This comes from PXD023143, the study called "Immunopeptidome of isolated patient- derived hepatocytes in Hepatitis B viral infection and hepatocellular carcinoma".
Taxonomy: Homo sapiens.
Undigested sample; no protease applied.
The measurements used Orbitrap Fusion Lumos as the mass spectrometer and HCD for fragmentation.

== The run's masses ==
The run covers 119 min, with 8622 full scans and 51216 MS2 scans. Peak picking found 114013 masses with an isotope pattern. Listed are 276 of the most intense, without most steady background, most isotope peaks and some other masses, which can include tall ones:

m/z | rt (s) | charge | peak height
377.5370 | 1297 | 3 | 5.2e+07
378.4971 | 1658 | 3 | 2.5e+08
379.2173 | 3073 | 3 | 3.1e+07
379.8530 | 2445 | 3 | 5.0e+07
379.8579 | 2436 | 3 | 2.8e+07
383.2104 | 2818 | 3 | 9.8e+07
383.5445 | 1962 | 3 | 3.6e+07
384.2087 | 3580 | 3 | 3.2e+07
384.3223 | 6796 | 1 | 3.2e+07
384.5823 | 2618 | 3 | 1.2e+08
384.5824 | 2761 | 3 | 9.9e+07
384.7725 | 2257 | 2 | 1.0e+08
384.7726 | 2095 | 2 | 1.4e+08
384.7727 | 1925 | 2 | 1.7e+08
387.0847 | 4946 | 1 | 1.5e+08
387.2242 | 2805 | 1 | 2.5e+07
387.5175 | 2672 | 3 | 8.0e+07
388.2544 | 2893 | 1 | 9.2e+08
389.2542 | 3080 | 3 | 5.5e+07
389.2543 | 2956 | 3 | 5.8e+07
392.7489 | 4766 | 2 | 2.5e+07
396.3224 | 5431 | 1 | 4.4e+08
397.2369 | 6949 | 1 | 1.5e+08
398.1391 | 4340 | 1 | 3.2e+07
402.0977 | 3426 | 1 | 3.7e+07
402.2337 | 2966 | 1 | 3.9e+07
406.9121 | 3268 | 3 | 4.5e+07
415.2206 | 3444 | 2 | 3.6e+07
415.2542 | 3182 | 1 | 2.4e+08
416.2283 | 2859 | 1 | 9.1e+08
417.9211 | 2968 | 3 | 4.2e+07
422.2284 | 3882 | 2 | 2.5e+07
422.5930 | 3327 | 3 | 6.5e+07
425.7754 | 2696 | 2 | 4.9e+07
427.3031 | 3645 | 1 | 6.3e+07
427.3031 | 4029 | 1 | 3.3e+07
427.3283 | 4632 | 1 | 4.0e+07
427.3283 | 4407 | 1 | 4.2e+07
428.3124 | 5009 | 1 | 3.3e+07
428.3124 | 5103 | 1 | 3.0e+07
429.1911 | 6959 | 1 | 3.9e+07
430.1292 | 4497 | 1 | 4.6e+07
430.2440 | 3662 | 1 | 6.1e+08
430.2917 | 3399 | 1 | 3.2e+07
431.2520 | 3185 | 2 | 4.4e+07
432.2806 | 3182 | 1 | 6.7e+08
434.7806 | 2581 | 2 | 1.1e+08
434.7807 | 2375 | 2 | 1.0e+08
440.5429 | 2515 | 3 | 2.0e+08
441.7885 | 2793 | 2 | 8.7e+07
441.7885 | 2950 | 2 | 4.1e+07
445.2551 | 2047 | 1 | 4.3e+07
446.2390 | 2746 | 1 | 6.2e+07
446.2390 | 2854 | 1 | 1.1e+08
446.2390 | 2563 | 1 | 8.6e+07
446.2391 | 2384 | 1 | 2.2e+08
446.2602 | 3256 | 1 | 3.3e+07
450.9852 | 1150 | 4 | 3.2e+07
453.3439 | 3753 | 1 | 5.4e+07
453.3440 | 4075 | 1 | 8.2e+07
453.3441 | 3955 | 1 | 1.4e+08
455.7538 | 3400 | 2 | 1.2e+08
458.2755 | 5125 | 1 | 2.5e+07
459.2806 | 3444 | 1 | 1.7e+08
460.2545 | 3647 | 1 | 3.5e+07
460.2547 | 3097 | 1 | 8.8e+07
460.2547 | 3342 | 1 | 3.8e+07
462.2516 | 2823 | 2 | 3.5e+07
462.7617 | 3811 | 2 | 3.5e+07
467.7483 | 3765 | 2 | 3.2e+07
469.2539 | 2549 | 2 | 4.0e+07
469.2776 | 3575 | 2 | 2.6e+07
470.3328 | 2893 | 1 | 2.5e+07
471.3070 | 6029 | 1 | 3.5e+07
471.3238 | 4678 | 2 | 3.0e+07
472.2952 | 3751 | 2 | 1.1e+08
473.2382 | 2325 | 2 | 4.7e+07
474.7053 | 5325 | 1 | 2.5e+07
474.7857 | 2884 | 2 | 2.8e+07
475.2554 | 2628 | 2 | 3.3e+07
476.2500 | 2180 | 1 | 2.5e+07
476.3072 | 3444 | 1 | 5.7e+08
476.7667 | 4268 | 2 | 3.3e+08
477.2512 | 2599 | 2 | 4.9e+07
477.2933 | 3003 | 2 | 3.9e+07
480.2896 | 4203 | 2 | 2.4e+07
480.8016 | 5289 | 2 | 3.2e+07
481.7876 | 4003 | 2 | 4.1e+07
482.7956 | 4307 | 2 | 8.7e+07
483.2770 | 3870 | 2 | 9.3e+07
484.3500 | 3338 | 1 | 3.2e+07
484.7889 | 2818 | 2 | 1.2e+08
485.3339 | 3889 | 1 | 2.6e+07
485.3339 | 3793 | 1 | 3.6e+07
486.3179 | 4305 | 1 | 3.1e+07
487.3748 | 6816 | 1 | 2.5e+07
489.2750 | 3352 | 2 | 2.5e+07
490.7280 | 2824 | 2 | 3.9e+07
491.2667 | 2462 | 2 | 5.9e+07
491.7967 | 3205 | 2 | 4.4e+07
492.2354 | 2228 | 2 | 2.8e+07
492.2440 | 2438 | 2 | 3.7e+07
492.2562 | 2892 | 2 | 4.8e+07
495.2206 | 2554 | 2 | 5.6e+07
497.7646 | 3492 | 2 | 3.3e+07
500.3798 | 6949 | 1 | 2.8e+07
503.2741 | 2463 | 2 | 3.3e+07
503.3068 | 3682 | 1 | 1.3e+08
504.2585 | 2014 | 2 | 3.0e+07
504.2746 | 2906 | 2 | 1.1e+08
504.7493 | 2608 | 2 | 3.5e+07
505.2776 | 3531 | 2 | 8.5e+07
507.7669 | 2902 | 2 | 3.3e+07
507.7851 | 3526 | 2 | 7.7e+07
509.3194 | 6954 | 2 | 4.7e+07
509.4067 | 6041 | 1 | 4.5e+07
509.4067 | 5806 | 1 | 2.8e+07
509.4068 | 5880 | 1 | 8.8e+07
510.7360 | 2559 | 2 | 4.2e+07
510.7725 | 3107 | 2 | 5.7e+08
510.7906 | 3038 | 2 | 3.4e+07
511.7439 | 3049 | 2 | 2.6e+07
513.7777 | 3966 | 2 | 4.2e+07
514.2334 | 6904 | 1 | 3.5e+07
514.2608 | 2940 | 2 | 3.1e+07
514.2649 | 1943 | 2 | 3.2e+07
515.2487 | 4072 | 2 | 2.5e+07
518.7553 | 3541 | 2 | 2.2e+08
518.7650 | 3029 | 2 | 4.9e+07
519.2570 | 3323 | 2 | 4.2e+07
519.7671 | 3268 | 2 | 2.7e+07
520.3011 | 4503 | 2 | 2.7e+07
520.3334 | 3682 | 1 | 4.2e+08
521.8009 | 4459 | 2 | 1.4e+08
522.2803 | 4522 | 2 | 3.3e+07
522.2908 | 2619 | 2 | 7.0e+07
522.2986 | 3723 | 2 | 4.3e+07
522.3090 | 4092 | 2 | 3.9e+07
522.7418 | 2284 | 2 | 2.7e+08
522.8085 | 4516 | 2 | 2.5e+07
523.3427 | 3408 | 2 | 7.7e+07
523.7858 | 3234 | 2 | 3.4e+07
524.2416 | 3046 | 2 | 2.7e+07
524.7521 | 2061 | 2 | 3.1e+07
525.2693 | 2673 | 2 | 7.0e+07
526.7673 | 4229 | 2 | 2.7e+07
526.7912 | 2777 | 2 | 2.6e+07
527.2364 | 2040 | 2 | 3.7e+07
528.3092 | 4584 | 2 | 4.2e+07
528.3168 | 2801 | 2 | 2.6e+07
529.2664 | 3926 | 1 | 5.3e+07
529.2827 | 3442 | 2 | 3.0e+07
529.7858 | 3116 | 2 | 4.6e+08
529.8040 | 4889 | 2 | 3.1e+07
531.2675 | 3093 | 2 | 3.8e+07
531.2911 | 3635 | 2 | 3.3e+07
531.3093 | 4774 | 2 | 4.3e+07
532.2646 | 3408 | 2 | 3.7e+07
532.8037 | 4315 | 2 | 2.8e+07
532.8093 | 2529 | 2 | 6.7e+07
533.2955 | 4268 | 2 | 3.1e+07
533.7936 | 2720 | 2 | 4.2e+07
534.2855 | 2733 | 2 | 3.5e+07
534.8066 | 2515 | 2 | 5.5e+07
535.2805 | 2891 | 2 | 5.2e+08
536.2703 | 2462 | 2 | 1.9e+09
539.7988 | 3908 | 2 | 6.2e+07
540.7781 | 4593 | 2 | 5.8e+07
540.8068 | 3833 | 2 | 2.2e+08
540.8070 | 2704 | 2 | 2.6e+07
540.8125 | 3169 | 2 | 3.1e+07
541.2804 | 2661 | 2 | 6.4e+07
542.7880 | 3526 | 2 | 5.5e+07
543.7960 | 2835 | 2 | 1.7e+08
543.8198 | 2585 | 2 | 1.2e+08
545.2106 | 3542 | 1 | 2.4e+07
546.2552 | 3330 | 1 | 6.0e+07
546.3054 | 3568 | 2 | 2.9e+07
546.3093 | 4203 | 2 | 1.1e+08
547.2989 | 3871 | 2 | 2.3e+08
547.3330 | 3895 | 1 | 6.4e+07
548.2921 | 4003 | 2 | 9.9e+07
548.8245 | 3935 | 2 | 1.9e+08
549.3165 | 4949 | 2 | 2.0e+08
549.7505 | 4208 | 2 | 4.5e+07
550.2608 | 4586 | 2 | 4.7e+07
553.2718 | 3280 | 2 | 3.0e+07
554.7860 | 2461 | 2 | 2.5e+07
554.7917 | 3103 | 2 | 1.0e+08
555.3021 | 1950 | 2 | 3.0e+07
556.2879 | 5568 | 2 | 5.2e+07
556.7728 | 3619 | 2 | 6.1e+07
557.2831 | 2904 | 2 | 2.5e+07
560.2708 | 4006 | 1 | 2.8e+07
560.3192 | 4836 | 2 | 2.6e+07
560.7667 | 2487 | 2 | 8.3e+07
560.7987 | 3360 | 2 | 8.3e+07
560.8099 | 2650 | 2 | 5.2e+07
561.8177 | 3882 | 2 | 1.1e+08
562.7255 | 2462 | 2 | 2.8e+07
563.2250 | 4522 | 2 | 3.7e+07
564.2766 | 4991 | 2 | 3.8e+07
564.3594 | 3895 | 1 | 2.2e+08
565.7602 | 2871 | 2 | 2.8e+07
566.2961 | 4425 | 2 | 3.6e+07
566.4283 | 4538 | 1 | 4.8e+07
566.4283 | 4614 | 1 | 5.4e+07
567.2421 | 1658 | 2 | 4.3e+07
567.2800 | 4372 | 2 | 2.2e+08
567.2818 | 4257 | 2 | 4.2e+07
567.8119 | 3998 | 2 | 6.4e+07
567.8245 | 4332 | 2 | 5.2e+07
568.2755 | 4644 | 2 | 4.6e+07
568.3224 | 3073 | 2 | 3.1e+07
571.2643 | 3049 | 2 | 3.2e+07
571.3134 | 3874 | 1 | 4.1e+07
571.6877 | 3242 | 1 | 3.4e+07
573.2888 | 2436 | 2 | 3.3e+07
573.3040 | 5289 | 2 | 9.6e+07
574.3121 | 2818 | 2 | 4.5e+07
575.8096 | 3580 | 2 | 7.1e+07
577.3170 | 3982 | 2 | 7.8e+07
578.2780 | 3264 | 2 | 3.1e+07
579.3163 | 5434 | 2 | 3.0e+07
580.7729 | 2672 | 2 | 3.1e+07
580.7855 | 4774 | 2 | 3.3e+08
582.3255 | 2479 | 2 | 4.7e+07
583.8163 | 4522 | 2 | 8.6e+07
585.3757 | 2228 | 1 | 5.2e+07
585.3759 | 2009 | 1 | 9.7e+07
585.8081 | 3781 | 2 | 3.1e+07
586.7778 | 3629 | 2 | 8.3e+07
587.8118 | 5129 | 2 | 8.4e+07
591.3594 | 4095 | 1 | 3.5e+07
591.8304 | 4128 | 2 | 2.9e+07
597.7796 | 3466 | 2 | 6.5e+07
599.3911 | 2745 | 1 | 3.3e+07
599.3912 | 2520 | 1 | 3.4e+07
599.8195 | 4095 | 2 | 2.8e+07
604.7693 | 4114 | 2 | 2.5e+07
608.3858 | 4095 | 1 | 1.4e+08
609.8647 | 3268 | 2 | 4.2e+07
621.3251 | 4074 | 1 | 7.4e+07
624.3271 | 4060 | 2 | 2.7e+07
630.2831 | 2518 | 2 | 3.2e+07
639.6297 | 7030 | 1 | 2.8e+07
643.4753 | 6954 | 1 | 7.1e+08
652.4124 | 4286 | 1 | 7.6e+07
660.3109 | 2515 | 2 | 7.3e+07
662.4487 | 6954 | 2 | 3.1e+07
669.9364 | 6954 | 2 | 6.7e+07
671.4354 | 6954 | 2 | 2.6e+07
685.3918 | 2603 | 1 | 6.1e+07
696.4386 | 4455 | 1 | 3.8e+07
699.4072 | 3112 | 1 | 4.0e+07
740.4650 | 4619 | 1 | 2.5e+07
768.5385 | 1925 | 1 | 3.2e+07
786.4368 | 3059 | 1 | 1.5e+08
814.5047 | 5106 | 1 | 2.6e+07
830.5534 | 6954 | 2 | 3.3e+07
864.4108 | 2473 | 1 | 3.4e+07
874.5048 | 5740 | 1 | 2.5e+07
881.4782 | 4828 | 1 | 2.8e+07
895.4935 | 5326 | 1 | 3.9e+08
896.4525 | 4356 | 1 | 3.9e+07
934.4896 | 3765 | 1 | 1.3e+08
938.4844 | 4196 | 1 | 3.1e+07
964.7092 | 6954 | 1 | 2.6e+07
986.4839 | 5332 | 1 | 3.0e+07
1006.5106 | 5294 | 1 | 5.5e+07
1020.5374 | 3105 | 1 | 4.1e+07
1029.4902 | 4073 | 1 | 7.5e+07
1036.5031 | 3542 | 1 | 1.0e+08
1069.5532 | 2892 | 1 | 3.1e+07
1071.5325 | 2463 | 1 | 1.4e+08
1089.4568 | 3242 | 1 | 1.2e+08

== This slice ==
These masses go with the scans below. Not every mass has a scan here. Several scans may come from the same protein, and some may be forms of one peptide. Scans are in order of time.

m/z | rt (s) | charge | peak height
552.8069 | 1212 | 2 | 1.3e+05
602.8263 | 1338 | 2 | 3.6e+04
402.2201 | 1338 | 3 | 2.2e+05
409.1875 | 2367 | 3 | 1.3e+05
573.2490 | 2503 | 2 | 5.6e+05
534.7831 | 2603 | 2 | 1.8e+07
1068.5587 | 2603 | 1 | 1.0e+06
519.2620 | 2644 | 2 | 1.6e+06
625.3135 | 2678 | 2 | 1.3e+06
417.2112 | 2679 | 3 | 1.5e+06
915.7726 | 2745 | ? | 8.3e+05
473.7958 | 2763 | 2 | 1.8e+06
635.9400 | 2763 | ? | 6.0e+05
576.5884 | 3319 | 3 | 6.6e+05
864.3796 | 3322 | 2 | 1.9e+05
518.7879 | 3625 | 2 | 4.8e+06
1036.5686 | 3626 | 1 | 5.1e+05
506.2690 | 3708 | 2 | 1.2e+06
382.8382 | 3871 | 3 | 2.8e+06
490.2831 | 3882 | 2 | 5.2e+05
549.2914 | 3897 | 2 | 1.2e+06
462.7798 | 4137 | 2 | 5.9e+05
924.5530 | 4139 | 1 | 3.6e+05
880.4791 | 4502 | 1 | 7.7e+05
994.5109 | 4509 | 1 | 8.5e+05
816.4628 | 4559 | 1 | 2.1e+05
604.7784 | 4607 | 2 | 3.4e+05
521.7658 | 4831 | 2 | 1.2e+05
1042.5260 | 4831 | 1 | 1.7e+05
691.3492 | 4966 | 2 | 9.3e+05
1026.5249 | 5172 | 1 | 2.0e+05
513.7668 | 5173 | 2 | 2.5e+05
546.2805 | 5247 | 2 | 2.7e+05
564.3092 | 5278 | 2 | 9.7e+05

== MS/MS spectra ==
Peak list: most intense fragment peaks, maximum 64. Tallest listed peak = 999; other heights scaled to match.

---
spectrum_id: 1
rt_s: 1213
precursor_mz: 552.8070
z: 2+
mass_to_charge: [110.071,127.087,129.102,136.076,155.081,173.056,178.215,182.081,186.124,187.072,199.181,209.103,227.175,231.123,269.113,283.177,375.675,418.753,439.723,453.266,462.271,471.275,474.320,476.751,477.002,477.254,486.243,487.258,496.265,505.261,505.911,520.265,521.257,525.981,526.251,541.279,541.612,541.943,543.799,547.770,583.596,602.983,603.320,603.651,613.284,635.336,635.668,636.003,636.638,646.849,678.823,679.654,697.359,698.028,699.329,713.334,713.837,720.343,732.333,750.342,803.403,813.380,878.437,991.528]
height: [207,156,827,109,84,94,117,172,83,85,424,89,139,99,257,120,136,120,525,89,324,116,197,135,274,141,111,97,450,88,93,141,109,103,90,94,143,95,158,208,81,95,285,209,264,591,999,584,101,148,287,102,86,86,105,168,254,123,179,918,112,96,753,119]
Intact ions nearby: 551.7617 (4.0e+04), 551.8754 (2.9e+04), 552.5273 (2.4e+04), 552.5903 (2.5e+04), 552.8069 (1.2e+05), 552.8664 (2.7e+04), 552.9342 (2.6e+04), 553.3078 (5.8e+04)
Interpretation: ILKHSKESY, very strong
From: LIM domain-binding protein 2 (LDB2, O43679)
Fragment annotation:
110.071 imm H
136.076 imm Y
182.081 y1
199.181 a2
227.175 b2
269.113 y2
375.675 y6^2
418.753 b7^2
439.723 y7^2
453.266 b8-H2O^2
462.271 b8^2
474.320 b4-H2O
487.258 y8-H2O^2
496.265 y8^2
526.251 y4
543.799 precursor-H2O^2
613.284 y5
732.333 y6-H2O
750.342 y6
878.437 y7
991.528 y8

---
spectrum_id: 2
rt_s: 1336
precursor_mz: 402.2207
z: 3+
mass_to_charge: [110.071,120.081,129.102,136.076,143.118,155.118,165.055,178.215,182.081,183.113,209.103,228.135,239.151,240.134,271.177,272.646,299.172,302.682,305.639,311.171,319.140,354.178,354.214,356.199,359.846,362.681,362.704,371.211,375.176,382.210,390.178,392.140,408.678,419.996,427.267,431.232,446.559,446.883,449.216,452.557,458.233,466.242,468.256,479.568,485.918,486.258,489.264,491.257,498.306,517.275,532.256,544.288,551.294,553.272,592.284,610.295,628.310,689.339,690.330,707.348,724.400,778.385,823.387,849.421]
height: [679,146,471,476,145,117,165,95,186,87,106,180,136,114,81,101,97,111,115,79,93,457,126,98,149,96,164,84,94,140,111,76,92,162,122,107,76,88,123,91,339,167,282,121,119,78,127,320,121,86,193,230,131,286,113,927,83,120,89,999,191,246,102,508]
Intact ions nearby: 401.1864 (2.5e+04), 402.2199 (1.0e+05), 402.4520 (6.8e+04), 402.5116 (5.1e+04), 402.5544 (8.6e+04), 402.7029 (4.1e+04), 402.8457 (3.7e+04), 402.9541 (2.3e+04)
Interpretation: VQKAAPGSQRY, very strong
From: Dolichyl-diphosphooligosaccharide--protein glycosyltransferase 48 kDa subunit (DDOST, P39656)
Fragment annotation:
136.076 imm Y
182.081 y1
228.135 b2
240.134 int. AAP
271.177 int. KAA
354.178 y6^2
427.267 b4
449.216 y3-NH3
466.242 y3
489.264 y9^2
498.306 b5
544.288 y10-H2O^2
553.272 y4
592.284 y5-H2O
610.295 y5
689.339 y6-H2O
707.348 y6
778.385 y7
849.421 y8

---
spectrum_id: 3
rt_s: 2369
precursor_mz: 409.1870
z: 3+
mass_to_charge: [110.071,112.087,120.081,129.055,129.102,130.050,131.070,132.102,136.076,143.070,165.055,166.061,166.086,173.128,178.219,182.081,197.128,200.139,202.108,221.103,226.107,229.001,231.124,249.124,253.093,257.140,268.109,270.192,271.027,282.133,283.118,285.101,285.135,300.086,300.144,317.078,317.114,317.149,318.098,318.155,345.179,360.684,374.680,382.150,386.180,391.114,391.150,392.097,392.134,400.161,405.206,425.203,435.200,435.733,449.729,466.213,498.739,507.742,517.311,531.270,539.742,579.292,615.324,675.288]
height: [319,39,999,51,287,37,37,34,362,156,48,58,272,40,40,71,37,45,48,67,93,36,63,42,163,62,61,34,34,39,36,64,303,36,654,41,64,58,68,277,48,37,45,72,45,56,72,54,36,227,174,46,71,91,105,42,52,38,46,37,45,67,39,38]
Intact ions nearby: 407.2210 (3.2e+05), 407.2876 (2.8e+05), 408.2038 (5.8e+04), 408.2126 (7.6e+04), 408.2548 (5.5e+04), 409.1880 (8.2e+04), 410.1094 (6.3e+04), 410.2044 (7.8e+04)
Interpretation: FHDFKM(ox)HTF, strong
From: Guanine nucleotide exchange factor VAV3 (VAV3, Q9UKW4)
Fragment annotation:
110.071 imm H
120.081 imm F
143.070 b2^2
166.086 y1
249.124 y2-H2O
257.140 a2
285.135 b2
382.150 b3-H2O
386.180 y3-H2O
400.161 b3
507.742 y8-CH4SO^2
539.742 y8^2
615.324 y5-CH4SO

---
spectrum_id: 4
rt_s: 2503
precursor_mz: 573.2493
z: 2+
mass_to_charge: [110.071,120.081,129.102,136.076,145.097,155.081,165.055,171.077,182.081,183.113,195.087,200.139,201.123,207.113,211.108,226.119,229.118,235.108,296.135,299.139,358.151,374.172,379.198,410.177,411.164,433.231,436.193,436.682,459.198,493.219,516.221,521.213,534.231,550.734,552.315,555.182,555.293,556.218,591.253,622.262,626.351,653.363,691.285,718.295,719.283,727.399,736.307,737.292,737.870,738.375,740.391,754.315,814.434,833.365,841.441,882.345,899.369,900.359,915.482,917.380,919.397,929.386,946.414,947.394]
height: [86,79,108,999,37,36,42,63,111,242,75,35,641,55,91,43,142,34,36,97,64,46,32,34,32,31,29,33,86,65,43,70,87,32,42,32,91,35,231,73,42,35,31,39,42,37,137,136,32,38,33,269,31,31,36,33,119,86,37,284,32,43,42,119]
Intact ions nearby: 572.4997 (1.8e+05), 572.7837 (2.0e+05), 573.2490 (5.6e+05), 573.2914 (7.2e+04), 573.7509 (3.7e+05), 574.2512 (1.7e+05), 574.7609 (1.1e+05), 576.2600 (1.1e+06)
Interpretation: EVYYGHTNY, very strong
From: Phospholipase A-2-activating protein (PLAA, Q9Y263)
Fragment annotation:
110.071 imm H
136.076 imm Y
182.081 y1
195.087 int. GH
201.123 a2
211.108 b2-H2O
229.118 b2
296.135 int. GHT
358.151 int. YGH
374.172 b3-H2O
410.177 int. GHTN
459.198 y7^2
516.221 y4-H2O
521.213 int. YYGH
534.231 y4
591.253 y5
736.307 y6-H2O
737.292 y6-NH3
754.315 y6
899.369 y7-H2O
900.359 y7-NH3
917.380 y7
946.414 b8-H2O
947.394 b8-NH3

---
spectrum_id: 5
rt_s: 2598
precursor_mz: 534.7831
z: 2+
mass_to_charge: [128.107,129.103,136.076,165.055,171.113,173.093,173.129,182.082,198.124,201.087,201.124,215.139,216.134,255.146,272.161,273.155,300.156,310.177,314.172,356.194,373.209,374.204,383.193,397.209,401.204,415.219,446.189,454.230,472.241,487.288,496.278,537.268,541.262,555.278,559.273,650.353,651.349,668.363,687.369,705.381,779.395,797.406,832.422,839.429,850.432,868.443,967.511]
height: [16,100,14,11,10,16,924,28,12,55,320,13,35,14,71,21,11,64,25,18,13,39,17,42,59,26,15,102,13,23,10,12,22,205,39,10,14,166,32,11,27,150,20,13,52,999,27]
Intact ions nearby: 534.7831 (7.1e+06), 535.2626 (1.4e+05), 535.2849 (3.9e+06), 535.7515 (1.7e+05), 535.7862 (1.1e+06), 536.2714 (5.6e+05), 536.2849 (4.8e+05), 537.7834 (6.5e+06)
Interpretation: TVAEITGSKY, very strong
From: Carboxypeptidase Q (CPQ, Q9Y646)
Fragment annotation:
136.076 imm Y
171.113 int. VA
173.093 int. AE-CO
173.129 a2
182.082 y1
198.124 int. SK-H2O
201.087 int. AE
201.124 b2
215.139 int. IT
216.134 int. SK
255.146 int. GSK-H2O
272.161 b3
273.155 int. GSK
300.156 int. VAE
310.177 y2
314.172 int. AEI
373.209 a4
374.204 int. TGSK
383.193 b4-H2O
397.209 y3
401.204 b4
415.219 int. AEIT
454.230 y4
496.278 b5-H2O
537.268 y5-H2O
555.278 y5
650.353 y6-H2O
668.363 y6
779.395 y7-H2O
797.406 y7
850.432 y8-H2O
868.443 y8
967.511 y9

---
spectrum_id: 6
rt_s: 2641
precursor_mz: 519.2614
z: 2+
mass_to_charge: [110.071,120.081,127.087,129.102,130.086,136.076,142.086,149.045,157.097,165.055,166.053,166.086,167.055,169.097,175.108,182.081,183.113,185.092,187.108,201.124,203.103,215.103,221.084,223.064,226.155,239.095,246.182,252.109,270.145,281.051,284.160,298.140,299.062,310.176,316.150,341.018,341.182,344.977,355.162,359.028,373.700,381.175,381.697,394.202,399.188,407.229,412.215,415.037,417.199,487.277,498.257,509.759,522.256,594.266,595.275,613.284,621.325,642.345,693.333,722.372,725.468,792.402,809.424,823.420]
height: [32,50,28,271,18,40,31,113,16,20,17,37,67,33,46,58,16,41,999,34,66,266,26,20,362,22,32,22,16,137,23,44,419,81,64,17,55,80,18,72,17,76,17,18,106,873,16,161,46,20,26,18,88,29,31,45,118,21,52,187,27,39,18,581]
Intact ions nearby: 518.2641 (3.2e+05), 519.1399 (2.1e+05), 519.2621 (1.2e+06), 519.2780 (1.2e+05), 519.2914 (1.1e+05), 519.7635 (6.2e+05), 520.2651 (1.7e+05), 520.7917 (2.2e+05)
Interpretation: DVTTVDPKY, very strong
From: T cell receptor gamma constant 2 (TRGC2, P03986)
Fragment annotation:
136.076 imm Y
175.108 int. TT-CO
182.081 y1
183.113 int. VT-H2O
185.092 int. TT-H2O
187.108 a2
201.124 int. VT
203.103 int. TT
215.103 b2
226.155 int. PK
298.140 b3-H2O
310.176 y2
316.150 b3
341.182 int. DPK
399.188 b4-H2O
407.229 y3
412.215 y7^2
417.199 b4
498.257 b5-H2O
522.256 y4
613.284 b6-H2O
621.325 y5
722.372 y6
823.420 y7

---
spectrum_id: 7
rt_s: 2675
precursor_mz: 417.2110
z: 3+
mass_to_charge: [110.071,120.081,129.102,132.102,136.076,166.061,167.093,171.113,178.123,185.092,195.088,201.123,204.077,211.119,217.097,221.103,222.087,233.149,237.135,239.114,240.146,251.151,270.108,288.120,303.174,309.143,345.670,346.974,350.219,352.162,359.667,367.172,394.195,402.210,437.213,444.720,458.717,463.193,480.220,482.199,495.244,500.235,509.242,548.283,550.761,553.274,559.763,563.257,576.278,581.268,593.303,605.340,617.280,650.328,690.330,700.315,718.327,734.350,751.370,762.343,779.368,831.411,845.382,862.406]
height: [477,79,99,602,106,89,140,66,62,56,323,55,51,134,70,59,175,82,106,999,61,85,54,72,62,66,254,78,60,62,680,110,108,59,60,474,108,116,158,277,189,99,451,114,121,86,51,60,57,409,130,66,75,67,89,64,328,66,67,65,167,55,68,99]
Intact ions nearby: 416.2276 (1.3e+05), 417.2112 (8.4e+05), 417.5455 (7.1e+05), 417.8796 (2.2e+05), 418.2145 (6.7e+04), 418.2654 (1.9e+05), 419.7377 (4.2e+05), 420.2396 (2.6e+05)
Interpretation: THQDVHLGETL, very strong
From: Ubiquitin carboxyl-terminal hydrolase isozyme L5 (UCHL5, Q9Y5K5)
Fragment annotation:
110.071 imm H
132.102 y1
171.113 int. LG
211.119 a2
221.103 b2-H2O
233.149 y2
237.135 int. VH
239.114 b2
251.151 int. HL
270.108 int. GET-H2O
288.120 int. GET
350.219 int. VHL
352.162 int. DVH
359.667 b6^2
367.172 b3
437.213 int. HLGE
444.720 b8^2
480.220 int. HQDV
482.199 b4
500.235 b9-H2O^2
509.242 b9^2
550.761 b10-H2O^2
553.274 a5
559.763 b10^2
563.257 b5-H2O
581.268 b5
690.330 a6
700.315 b6-H2O
718.327 b6
831.411 b7

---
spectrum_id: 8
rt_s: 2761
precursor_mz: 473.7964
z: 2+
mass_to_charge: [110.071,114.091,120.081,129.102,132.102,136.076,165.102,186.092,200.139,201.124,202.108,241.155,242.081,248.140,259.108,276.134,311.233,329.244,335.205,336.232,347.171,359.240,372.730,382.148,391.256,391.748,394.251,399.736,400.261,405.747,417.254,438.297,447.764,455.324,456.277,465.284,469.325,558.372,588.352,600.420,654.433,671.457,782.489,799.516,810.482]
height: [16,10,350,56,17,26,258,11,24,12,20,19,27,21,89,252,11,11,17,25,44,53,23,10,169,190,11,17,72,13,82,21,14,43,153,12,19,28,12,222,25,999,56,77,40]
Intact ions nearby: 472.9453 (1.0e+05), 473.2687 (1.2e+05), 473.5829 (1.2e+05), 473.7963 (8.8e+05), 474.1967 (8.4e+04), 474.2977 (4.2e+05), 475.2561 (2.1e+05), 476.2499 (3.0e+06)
Interpretation: FQAKIRAL, very strong
From: Sulfhydryl oxidase 1 (QSOX1, O00391)
Fragment annotation:
114.091 y1-H2O
120.081 imm F
132.102 y1
200.139 int. AK
248.140 a2
259.108 b2-NH3
276.134 b2
336.232 y6^2
347.171 b3
359.240 y3
372.730 b6^2
391.748 y7-NH3^2
399.736 b7-NH3^2
400.261 y7^2
465.284 precursor-NH3^2
469.325 int. AKIR
588.352 b5
600.420 y5
654.433 y6-NH3
671.457 y6
782.489 y7-NH3
799.516 y7

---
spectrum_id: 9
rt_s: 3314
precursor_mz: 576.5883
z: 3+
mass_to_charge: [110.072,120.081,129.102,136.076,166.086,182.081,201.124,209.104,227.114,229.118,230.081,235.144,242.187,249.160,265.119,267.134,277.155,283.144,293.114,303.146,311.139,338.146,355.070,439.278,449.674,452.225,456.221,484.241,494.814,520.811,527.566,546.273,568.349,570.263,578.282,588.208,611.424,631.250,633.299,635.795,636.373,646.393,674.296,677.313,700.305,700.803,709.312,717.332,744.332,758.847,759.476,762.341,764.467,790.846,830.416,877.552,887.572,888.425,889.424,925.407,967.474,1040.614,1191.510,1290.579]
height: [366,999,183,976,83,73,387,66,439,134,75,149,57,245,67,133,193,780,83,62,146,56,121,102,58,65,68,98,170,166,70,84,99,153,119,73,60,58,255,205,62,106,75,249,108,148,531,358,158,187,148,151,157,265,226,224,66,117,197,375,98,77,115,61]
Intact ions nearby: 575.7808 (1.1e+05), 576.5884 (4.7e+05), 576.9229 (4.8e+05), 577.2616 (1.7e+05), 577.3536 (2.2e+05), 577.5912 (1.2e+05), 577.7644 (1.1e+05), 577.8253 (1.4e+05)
Interpretation: FYM(ox)DTSHLFNTQHA, very strong
From: Protein PRRC2C (PRRC2C, Q9Y520)
Fragment annotation:
110.072 imm H
120.081 imm F
136.076 imm Y
209.104 y2-H2O
227.114 y2
283.144 a2
311.139 b2
338.146 y3-NH3
449.674 b7^2
456.221 y4
484.241 y8^2
527.566 y13^3
570.263 y5
578.282 y10^2
635.795 y11^2
677.313 y12-CH4SO^2
700.305 y6-NH3
700.803 y12-NH3^2
709.312 y12^2
717.332 y6
758.847 y13-CH4SO^2
790.846 y13^2
830.416 y7
967.474 y8
Looks chimeric with: IYIKQIKTF (2+), giving y1 166.086, y2 267.134, b2 277.155, y5 636.373, b5 646.393, b6 759.476, y6 764.467, y7 877.552, b7 887.572, y8 1040.614

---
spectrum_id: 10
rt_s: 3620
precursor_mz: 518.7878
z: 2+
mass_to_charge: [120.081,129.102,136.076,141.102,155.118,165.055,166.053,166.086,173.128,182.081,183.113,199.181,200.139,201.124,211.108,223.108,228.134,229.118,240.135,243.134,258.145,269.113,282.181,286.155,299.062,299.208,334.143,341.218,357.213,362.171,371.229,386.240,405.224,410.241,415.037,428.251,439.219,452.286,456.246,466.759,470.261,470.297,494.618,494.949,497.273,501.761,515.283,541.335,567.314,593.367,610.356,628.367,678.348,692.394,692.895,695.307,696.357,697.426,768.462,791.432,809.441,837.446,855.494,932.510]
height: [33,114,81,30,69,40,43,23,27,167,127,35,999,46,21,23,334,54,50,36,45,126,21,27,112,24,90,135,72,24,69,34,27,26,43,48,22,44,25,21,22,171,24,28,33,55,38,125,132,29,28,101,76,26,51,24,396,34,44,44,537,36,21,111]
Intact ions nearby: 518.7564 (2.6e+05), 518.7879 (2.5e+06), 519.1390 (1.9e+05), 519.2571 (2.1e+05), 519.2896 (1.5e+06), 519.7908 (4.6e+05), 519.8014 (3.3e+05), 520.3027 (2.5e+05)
Interpretation: NLIEKVASY, very strong
From: Complement factor B (CFB, P00751)
Fragment annotation:
136.076 imm Y
182.081 y1
200.139 a2
211.108 b2-NH3
228.134 b2
240.135 int. EK-H2O
243.134 int. IE
258.145 int. EK
269.113 y2
299.208 int. KVA
341.218 b3
357.213 int. EKV
371.229 int. IEK
386.240 int. KVAS
405.224 y7^2
428.251 b8^2
439.219 y4
470.261 b4
470.297 int. IEKV
567.314 y5
678.348 y6-H2O
696.357 y6
697.426 b6
768.462 b7
791.432 y7-H2O
809.441 y7
855.494 b8

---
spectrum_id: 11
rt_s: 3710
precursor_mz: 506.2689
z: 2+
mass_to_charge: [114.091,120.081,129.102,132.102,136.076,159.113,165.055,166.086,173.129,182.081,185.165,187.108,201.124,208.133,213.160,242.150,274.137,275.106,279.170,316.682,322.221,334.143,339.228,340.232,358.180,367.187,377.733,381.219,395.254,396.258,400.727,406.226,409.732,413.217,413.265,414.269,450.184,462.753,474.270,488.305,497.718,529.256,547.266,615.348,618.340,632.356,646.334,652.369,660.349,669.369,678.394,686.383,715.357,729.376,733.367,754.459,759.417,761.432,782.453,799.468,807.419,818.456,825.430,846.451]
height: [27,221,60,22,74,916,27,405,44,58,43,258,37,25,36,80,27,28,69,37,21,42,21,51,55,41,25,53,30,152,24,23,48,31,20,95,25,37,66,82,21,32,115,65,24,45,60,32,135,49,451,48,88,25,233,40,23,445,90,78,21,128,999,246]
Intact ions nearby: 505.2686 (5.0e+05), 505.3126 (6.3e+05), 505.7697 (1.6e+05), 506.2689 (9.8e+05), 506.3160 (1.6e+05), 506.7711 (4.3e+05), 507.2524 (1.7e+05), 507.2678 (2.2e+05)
Interpretation: SVM(ox)GRVSLF, very strong
From: Retinol dehydrogenase 16 (RDH16, O75452)
Fragment annotation:
120.081 imm F
159.113 a2
166.086 y1
173.129 int. SL-CO
187.108 b2
201.124 int. SL
274.137 b5^2
279.170 y2
334.143 b3
358.180 b7-H2O^2
367.187 b7^2
381.219 y7-CH4SO^2
413.217 y7^2
462.753 y8^2
474.270 precursor-CH4SO^2
529.256 b5-H2O
547.266 b5
618.340 a6
646.334 b6
669.369 b7-CH4SO
678.394 y6
715.357 b7-H2O
733.367 b7
761.432 y7-CH4SO
782.453 b8-CH4SO
807.419 y7-H2O
818.456 a8
825.430 y7
846.451 b8

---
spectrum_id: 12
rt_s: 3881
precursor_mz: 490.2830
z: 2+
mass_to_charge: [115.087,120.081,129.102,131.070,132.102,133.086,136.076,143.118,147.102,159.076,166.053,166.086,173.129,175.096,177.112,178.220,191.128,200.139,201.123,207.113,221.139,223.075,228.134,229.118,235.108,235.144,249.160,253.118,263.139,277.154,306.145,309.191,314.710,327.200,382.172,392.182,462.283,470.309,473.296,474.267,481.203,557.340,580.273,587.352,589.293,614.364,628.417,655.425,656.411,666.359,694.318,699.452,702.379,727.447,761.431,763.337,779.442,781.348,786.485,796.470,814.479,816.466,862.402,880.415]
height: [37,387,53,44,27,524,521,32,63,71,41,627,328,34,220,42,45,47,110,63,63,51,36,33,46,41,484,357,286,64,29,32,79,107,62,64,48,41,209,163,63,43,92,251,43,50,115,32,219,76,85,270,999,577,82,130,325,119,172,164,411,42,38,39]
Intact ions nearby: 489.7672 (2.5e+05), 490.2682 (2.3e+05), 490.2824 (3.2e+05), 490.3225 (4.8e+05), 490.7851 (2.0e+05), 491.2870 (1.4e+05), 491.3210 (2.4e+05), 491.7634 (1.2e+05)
Interpretation: SLIRSVASF, very strong
From: Carboxypeptidase Q (CPQ, Q9Y646)
Fragment annotation:
120.081 imm F
166.086 y1
173.129 a2
201.123 b2
235.108 y2-H2O
253.118 y2
306.145 y3-H2O
470.309 b4
557.340 b5
628.417 a6
656.411 b6
666.359 y6
699.452 a7
727.447 b7
761.431 y7-H2O
779.442 y7
786.485 a8
796.470 b8-H2O
814.479 b8

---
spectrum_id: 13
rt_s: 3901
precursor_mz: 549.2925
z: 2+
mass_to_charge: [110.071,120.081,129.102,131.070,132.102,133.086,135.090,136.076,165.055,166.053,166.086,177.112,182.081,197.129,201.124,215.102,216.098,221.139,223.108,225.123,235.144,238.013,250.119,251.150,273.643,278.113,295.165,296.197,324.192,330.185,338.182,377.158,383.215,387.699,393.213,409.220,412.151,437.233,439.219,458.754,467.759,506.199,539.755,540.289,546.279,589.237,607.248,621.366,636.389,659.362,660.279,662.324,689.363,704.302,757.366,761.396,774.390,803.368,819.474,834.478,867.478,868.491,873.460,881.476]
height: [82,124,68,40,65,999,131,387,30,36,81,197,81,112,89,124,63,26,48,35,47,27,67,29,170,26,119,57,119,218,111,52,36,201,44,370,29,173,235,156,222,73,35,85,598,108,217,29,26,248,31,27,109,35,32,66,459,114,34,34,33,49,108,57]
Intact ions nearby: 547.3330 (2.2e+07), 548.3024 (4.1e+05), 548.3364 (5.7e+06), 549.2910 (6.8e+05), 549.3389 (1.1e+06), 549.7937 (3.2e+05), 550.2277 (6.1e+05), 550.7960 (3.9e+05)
Interpretation: (pyro)-QLVDLHARY, very strong
From: Phospholipid hydroperoxide glutathione peroxidase GPX4 (GPX4, P36969)
Fragment annotation:
110.071 imm H
136.076 imm Y
182.081 y1
197.129 a2
215.102 int. VD
225.123 b2
251.150 int. LH
273.643 y4^2
296.197 a3
324.192 b3
330.185 y5^2
338.182 y2
387.699 y6^2
409.220 y3
437.233 y7^2
439.219 b4
458.754 b8^2
540.289 precursor-H2O^2
546.279 y4
659.362 y5
689.363 b6
757.366 y6-NH3
774.390 y6
873.460 y7

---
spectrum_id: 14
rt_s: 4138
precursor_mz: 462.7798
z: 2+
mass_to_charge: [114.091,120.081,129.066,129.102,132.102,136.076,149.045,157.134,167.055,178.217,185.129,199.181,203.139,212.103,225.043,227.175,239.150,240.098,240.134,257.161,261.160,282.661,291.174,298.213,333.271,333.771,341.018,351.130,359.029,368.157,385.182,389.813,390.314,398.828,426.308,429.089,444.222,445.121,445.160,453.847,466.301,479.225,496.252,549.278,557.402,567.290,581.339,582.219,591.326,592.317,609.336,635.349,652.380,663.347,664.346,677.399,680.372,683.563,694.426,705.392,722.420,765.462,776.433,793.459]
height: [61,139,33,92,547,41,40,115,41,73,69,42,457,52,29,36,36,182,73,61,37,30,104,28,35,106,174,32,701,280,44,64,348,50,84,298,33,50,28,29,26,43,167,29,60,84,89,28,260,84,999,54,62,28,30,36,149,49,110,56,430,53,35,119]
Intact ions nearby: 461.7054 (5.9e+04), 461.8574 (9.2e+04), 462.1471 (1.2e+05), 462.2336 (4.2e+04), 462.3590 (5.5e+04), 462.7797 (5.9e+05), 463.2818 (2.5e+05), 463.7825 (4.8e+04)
Interpretation: (pyro)-QQQKIIAL, very strong
From: Class E basic helix-loop-helix protein 40 (BHLHE40, O14503)
Fragment annotation:
114.091 y1-H2O
132.102 y1
185.129 y2-H2O
199.181 int. II-CO
203.139 y2
212.103 a2
227.175 int. II
240.098 b2
257.161 int. QK
298.213 y3-H2O
351.130 b3-NH3
368.157 b3
426.308 int. KIIA
479.225 b4-NH3
496.252 b4
557.402 y5
581.339 a5
591.326 b5-H2O
609.336 b5
694.426 a6
705.392 b6-NH3
722.420 b6
765.462 a7
776.433 b7-NH3
793.459 b7

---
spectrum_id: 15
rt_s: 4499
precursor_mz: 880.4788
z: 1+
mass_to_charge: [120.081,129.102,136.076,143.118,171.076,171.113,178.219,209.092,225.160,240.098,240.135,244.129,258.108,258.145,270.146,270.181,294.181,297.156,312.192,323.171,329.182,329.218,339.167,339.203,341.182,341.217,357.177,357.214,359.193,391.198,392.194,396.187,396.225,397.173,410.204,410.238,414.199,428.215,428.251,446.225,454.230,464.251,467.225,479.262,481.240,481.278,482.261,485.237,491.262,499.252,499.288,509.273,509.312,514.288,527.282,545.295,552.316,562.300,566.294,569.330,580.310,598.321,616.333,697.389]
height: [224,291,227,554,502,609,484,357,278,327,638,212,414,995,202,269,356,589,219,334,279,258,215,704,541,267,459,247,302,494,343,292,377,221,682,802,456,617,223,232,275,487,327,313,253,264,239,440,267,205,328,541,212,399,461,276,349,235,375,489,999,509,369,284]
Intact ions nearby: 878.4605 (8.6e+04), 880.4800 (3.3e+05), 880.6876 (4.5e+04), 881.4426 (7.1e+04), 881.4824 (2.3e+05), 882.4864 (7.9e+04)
Interpretation: GLSTSVAVF, strong
From: Zinc transporter ZIP6 (SLC39A6, Q13433)
Fragment annotation:
120.081 imm F
143.118 a2
171.113 b2
258.145 b3
270.181 int. VAV
341.182 b4-H2O
357.214 int. SVAV
359.193 b4
428.215 b5-H2O
446.225 b5
527.282 b6-H2O
545.295 b6
598.321 b7-H2O
616.333 b7
697.389 b8-H2O

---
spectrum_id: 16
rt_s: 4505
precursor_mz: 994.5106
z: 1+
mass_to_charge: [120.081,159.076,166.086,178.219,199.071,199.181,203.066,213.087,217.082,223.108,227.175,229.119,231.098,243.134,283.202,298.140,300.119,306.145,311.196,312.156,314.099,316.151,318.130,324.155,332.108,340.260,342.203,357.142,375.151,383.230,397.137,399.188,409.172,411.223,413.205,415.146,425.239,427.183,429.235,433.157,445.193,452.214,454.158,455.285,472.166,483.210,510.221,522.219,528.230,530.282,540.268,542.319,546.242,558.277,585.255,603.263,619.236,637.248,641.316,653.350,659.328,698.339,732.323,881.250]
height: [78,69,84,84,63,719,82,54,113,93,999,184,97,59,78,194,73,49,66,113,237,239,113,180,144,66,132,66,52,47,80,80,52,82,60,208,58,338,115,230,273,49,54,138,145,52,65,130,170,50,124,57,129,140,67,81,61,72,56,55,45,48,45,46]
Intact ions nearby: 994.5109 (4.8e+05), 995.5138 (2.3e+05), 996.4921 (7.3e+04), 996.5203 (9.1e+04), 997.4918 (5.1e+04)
Interpretation: DSLLLETGF, moderate; or LIIDSETGF, very weak
More than one peptide fits the precursor and some of the fragments.
Fragment annotation, assuming the first:
120.081 imm F
166.086 y1
203.066 b2
223.108 y2
306.145 y3-H2O
316.151 b3
324.155 y3
411.223 b4-H2O
429.235 b4
542.319 b5
653.350 b6-H2O

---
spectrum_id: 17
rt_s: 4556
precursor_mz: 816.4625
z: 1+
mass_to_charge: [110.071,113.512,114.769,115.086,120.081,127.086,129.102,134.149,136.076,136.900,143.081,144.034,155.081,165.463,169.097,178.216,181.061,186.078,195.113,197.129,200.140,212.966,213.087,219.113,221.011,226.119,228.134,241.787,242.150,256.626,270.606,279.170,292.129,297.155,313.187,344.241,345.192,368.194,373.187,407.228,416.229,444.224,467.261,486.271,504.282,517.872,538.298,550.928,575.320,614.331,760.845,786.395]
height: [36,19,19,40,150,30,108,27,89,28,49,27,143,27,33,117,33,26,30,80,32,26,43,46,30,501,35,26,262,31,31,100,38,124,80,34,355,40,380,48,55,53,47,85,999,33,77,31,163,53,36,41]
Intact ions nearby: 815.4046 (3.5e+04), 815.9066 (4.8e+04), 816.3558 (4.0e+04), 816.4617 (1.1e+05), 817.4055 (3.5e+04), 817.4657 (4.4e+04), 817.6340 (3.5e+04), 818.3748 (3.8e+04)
Interpretation: AAVAPGAFL, very strong
From: Insulin-like growth factor-binding protein complex acid labile subunit (IGFALS, P35858)
Fragment annotation:
115.086 a2
120.081 imm F
143.081 b2
226.119 int. APG
242.150 b3
279.170 y2
297.155 int. APGA
313.187 b4
373.187 int. PGAF
407.228 y4
467.261 b6
504.282 y5
538.298 b7
575.320 y6

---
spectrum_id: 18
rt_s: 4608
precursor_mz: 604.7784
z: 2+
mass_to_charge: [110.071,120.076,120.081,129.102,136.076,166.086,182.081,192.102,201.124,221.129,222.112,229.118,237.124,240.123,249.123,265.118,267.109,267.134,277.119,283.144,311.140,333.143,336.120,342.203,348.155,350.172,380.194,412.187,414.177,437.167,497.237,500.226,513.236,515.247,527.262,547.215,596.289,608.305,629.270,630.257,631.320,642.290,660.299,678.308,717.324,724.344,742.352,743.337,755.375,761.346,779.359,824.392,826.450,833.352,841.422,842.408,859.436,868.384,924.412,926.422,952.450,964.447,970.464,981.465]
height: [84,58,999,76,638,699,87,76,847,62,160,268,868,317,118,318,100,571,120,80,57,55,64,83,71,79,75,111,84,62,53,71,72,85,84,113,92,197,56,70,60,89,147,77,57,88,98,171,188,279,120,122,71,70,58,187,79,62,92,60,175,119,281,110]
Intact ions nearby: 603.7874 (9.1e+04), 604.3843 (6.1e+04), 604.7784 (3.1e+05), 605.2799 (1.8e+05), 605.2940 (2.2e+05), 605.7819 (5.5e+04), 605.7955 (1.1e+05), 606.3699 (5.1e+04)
Interpretation: TYGDAGLTYTF, very strong
From: DNA oxidative demethylase ALKBH2 (ALKBH2, Q6NS38)
Fragment annotation:
120.081 imm F
136.076 imm Y
166.086 y1
237.124 a2
249.123 y2-H2O
265.118 b2
267.134 y2
336.120 int. YGD
412.187 y3-H2O
437.167 b4
513.236 y4-H2O
547.215 b6-H2O
660.299 b7-H2O
678.308 b7
761.346 b8-H2O
779.359 b8
924.412 b9-H2O
926.422 y9-H2O

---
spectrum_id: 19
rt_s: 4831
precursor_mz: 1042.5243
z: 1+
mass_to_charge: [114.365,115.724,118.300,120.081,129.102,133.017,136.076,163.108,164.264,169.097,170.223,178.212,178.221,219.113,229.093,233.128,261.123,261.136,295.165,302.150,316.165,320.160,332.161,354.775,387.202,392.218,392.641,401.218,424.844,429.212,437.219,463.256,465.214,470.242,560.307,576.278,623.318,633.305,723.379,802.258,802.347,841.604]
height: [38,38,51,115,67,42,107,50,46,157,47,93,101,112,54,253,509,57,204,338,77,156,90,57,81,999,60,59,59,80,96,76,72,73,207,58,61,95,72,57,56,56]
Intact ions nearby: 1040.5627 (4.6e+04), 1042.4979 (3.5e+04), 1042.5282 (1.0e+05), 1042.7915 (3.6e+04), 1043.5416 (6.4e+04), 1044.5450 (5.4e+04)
Interpretation: FATYPAPYL, very strong
From: Aquaporin-9 (AQP9, O43315) (or a close relative)
Fragment annotation:
120.081 imm F
136.076 imm Y
169.097 int. PA
219.113 b2
233.128 int. YP-CO
261.123 int. YP
295.165 y2
320.160 b3
332.161 int. YPA
392.218 y3
429.212 int. YPAP
463.256 y4
465.214 b4-H2O
560.307 y5
633.305 b6-H2O

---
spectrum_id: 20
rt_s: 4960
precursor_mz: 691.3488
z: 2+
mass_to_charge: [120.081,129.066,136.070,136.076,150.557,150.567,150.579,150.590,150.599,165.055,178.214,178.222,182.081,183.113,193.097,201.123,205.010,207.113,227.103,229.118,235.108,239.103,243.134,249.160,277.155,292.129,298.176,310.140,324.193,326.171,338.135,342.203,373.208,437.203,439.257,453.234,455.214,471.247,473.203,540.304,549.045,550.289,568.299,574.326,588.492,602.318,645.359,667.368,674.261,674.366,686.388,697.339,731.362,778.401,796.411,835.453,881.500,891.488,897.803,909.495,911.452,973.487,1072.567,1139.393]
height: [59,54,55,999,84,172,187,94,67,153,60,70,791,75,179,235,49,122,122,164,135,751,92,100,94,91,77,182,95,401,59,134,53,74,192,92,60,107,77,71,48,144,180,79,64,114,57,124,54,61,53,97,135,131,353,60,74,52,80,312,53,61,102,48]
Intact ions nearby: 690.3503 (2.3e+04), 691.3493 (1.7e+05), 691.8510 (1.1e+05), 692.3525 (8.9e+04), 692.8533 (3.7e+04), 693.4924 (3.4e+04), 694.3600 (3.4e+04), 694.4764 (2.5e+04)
Interpretation: EVIEPEVLYAGY, very strong
From: Glucocorticoid receptor (NR3C1, P04150)
Fragment annotation:
129.066 int. AG
136.076 imm Y
182.081 y1
201.123 a2
207.113 int. YA-CO
227.103 int. EP
229.118 b2
235.108 int. YA
239.103 y2
243.134 int. IE
249.160 int. LY-CO
277.155 int. LY
292.129 y3-H2O
310.140 y3
324.193 b3-H2O
326.171 int. PEV
342.203 b3
439.257 int. VIEP
453.234 b4-H2O
455.214 int. EPEV
471.247 b4
473.203 y4
540.304 a5
550.289 b5-H2O
568.299 b5
602.318 int. PEVLY
697.339 b6
778.401 b7-H2O
796.411 b7
881.500 a8
891.488 b8-H2O
909.495 b8
911.452 y8
1072.567 b9

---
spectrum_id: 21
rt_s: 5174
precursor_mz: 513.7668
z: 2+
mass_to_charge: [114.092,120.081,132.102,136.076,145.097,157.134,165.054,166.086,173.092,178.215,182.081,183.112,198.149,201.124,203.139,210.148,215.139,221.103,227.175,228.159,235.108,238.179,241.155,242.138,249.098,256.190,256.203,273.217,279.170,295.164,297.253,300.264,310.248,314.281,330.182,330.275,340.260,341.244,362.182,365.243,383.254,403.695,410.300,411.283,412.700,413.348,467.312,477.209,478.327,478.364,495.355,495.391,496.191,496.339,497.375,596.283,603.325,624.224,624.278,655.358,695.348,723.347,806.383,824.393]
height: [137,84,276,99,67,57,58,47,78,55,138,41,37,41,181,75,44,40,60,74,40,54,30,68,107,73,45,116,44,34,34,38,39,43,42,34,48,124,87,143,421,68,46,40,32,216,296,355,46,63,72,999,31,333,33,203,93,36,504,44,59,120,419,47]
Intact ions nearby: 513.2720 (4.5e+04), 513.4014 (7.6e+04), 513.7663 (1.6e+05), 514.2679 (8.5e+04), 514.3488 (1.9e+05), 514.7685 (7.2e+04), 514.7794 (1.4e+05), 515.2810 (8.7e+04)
Interpretation: (pyro)-QHIDFVTAI, very strong
From: WD repeat-containing protein 44 (WDR44, Q5JSH3)
Fragment annotation:
114.092 y1-H2O
120.081 imm F
132.102 y1
203.139 y2
221.103 a2
249.098 b2
362.182 b3
403.695 b7-H2O^2
412.700 b7^2
477.209 b4
596.283 a5
624.278 b5
695.348 a6
723.347 b6
806.383 b7-H2O
824.393 b7

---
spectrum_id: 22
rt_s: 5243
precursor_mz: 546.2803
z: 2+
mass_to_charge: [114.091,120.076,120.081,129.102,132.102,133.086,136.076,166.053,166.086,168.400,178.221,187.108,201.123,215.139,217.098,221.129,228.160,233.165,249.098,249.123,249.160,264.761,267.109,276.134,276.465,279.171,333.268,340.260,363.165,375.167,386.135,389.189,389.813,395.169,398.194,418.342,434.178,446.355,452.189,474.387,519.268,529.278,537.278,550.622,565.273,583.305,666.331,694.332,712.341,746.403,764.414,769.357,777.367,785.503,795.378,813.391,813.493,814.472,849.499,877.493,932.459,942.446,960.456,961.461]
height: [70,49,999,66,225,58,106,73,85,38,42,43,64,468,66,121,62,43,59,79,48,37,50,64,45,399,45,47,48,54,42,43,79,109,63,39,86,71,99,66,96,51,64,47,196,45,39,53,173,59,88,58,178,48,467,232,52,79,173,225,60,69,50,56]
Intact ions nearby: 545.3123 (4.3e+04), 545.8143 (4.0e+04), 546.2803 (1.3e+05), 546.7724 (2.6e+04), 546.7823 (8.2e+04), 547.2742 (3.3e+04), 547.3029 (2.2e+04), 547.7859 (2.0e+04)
Interpretation: EHQGIFTFL, very strong
From: Zinc finger CCCH domain-containing protein 7B (ZC3H7B, Q9UGR2)
Fragment annotation:
114.091 y1-H2O
120.081 imm F
132.102 y1
221.129 int. FT-CO
249.098 b2-H2O
249.123 int. FT
267.109 b2
279.171 y2
395.169 b3
398.194 b7-H2O^2
434.178 b4-H2O
452.189 b4
537.278 precursor-H2O^2
565.273 b5
694.332 b6-H2O
712.341 b6
795.378 b7-H2O
813.391 b7
932.459 a8
942.446 b8-H2O
960.456 b8
961.461 b8 M+1

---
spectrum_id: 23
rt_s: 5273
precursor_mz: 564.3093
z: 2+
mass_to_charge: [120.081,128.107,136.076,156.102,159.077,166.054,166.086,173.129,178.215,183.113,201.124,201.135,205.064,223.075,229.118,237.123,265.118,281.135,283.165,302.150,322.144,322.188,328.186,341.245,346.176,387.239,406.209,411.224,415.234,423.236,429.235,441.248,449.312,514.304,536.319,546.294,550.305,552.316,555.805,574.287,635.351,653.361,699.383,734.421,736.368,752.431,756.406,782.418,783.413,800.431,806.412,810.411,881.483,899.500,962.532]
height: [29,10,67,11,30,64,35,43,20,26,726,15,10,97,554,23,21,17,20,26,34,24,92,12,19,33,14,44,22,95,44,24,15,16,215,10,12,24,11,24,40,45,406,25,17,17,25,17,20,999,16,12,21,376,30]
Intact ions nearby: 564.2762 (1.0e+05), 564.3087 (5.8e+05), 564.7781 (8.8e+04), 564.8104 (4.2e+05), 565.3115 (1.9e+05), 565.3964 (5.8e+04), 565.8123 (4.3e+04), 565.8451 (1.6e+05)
Interpretation: DLVTYITRF, very strong
From: V-type proton ATPase subunit C 1 (ATP6V1C1, P21283)
Fragment annotation:
120.081 imm F
136.076 imm Y
166.086 y1
201.124 a2
229.118 b2
237.123 int. TY-CO
265.118 int. TY
322.188 y2
328.186 b3
406.209 y3-NH3
411.224 b4-H2O
423.236 y3
429.235 b4
441.248 y7-H2O^2
536.319 y4
574.287 b5-H2O
699.383 y5
782.418 y6-H2O
800.431 y6
881.483 y7-H2O
899.500 y7
962.532 b8

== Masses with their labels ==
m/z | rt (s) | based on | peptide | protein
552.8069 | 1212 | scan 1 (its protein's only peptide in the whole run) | ILKHSKESY | LDB2 (rests on one peptide)
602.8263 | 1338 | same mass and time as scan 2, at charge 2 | VQKAAPGSQRY | DDOST
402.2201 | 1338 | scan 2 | VQKAAPGSQRY | DDOST
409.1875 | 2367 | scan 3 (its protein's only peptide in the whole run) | FHDFKM(ox)HTF | VAV3 (rests on one peptide)
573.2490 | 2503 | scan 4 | EVYYGHTNY | PLAA
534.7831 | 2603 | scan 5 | TVAEITGSKY | CPQ
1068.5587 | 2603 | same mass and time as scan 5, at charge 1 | TVAEITGSKY | CPQ
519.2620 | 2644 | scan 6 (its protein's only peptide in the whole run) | DVTTVDPKY | TRGC2 (rests on one peptide)
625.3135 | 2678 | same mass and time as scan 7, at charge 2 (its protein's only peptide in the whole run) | THQDVHLGETL | UCHL5 (rests on one peptide)
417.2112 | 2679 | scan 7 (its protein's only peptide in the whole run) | THQDVHLGETL | UCHL5 (rests on one peptide)
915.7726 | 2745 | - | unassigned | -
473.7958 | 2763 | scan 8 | FQAKIRAL | QSOX1
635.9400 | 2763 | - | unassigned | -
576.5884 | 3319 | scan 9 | FYM(ox)DTSHLFNTQHA | PRRC2C
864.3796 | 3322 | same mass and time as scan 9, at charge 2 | FYM(ox)DTSHLFNTQHA | PRRC2C
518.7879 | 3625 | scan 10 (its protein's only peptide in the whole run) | NLIEKVASY | CFB (rests on one peptide)
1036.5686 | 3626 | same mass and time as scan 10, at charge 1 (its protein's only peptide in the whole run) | NLIEKVASY | CFB (rests on one peptide)
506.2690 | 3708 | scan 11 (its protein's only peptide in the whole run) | SVM(ox)GRVSLF | RDH16 (rests on one peptide)
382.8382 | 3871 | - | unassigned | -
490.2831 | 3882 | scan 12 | SLIRSVASF | CPQ
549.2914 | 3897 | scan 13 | (pyro)-QLVDLHARY | GPX4
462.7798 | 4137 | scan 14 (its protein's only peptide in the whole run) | (pyro)-QQQKIIAL | BHLHE40 (rests on one peptide)
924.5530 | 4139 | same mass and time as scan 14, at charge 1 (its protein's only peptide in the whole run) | (pyro)-QQQKIIAL | BHLHE40 (rests on one peptide)
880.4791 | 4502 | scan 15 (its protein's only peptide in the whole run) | GLSTSVAVF | SLC39A6 (rests on one peptide)
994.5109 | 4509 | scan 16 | DSLLLETGF (uncertain) | -
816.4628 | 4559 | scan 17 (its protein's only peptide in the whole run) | AAVAPGAFL | IGFALS (rests on one peptide)
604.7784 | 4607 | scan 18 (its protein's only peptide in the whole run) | TYGDAGLTYTF | ALKBH2 (rests on one peptide)
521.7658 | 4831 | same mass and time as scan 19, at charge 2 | FATYPAPYL | AQP9 (or a close relative)
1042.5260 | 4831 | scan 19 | FATYPAPYL | AQP9 (or a close relative)
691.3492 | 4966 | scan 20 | EVIEPEVLYAGY | NR3C1
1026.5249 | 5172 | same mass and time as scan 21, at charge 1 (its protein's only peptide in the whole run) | (pyro)-QHIDFVTAI | WDR44 (rests on one peptide)
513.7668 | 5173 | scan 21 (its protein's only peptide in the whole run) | (pyro)-QHIDFVTAI | WDR44 (rests on one peptide)
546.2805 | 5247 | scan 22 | EHQGIFTFL | ZC3H7B
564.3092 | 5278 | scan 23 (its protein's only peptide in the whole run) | DLVTYITRF | ATP6V1C1 (rests on one peptide)

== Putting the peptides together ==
- Scans 5 and 12: 2 peptides of Carboxypeptidase Q (CPQ, Q9Y646). These scans cover residues 202-210 and 271-280 of its 472 residues.